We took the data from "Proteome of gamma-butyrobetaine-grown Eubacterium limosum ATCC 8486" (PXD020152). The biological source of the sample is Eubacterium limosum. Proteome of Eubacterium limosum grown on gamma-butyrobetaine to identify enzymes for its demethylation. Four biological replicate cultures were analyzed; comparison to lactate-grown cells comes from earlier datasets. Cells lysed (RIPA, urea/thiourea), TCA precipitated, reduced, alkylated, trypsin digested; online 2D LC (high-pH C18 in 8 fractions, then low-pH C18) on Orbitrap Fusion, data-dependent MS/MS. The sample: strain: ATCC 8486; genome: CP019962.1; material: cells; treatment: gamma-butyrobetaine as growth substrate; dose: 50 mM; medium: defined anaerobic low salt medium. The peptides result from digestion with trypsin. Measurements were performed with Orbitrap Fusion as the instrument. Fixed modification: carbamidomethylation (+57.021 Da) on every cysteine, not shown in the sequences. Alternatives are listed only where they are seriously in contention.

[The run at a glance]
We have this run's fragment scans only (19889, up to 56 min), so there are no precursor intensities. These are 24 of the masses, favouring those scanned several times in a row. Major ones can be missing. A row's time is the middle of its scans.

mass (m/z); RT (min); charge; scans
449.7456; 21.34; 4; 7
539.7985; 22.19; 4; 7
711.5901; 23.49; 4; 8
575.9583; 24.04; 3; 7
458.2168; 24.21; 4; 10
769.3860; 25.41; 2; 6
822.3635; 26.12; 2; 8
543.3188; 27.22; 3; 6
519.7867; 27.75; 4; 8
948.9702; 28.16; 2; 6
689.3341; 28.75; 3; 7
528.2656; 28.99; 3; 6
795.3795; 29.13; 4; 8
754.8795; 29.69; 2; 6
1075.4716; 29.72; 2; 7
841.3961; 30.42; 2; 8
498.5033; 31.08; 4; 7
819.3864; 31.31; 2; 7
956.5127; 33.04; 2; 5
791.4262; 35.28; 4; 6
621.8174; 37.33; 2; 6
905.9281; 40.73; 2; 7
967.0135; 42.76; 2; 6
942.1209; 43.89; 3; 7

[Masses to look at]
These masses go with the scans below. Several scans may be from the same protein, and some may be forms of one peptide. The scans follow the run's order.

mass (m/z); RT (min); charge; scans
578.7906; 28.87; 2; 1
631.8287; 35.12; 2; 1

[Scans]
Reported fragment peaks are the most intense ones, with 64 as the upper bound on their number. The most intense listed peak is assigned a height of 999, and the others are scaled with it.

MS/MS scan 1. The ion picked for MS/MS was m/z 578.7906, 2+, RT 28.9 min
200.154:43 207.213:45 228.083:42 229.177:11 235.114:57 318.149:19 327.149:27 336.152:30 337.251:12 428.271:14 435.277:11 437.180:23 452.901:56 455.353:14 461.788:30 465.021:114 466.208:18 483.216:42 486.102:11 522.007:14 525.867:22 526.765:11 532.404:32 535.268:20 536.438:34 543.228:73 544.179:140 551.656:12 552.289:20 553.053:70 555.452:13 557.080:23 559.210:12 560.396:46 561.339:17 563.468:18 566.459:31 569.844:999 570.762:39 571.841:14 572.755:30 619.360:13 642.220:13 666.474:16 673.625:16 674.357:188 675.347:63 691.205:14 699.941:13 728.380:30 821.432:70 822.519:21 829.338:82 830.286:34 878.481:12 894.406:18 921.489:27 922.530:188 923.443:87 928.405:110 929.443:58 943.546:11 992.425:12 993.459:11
Best hit: YATFPEMVAK
Match confidence: 0.90
Source protein: GntR family transcriptional regulator (B2M23_05765, A0A0U2WQM6)
Peaks accounted for: 235.11 b2+; 318.15 b3-H2O+; 336.15 b3+; 483.22 b4+; 674.36 y6+; 821.43 y7+; 992.43 b9-H2O+

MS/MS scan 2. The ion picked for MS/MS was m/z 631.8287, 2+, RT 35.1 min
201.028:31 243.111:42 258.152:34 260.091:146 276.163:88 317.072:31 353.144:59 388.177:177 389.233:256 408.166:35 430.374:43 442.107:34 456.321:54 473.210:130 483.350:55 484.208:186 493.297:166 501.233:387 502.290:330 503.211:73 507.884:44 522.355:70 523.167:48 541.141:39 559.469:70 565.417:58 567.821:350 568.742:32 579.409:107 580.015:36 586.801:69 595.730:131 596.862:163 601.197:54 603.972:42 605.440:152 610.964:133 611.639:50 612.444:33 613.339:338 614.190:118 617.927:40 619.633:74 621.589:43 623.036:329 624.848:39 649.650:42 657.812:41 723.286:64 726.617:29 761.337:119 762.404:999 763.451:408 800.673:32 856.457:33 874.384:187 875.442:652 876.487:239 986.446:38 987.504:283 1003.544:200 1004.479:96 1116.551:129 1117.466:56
Best hit: AGMQIMELLEK
Match confidence: 0.99
Source protein: Dihydroxy-acid dehydratase (ilvD, A0ABT5USW9)
Peaks accounted for: 258.15 y2-H2O+; 276.16 y2+; 388.18 b4+; 389.23 y3+; 484.21 b5-NH3+; 501.23 b5+; 502.29 y8++; 567.82 y9++; 613.34 y5-H2O+; 761.34 b7+; 762.40 y6+; 874.38 b8+; 987.50 b9+; 1003.54 y8+; 1116.55 b10+

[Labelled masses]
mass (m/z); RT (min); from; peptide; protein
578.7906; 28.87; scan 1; YATFPEMVAK; GntR family transcriptional regulator (A0A0U2WQM6)
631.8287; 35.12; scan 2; AGMQIMELLEK; ilvD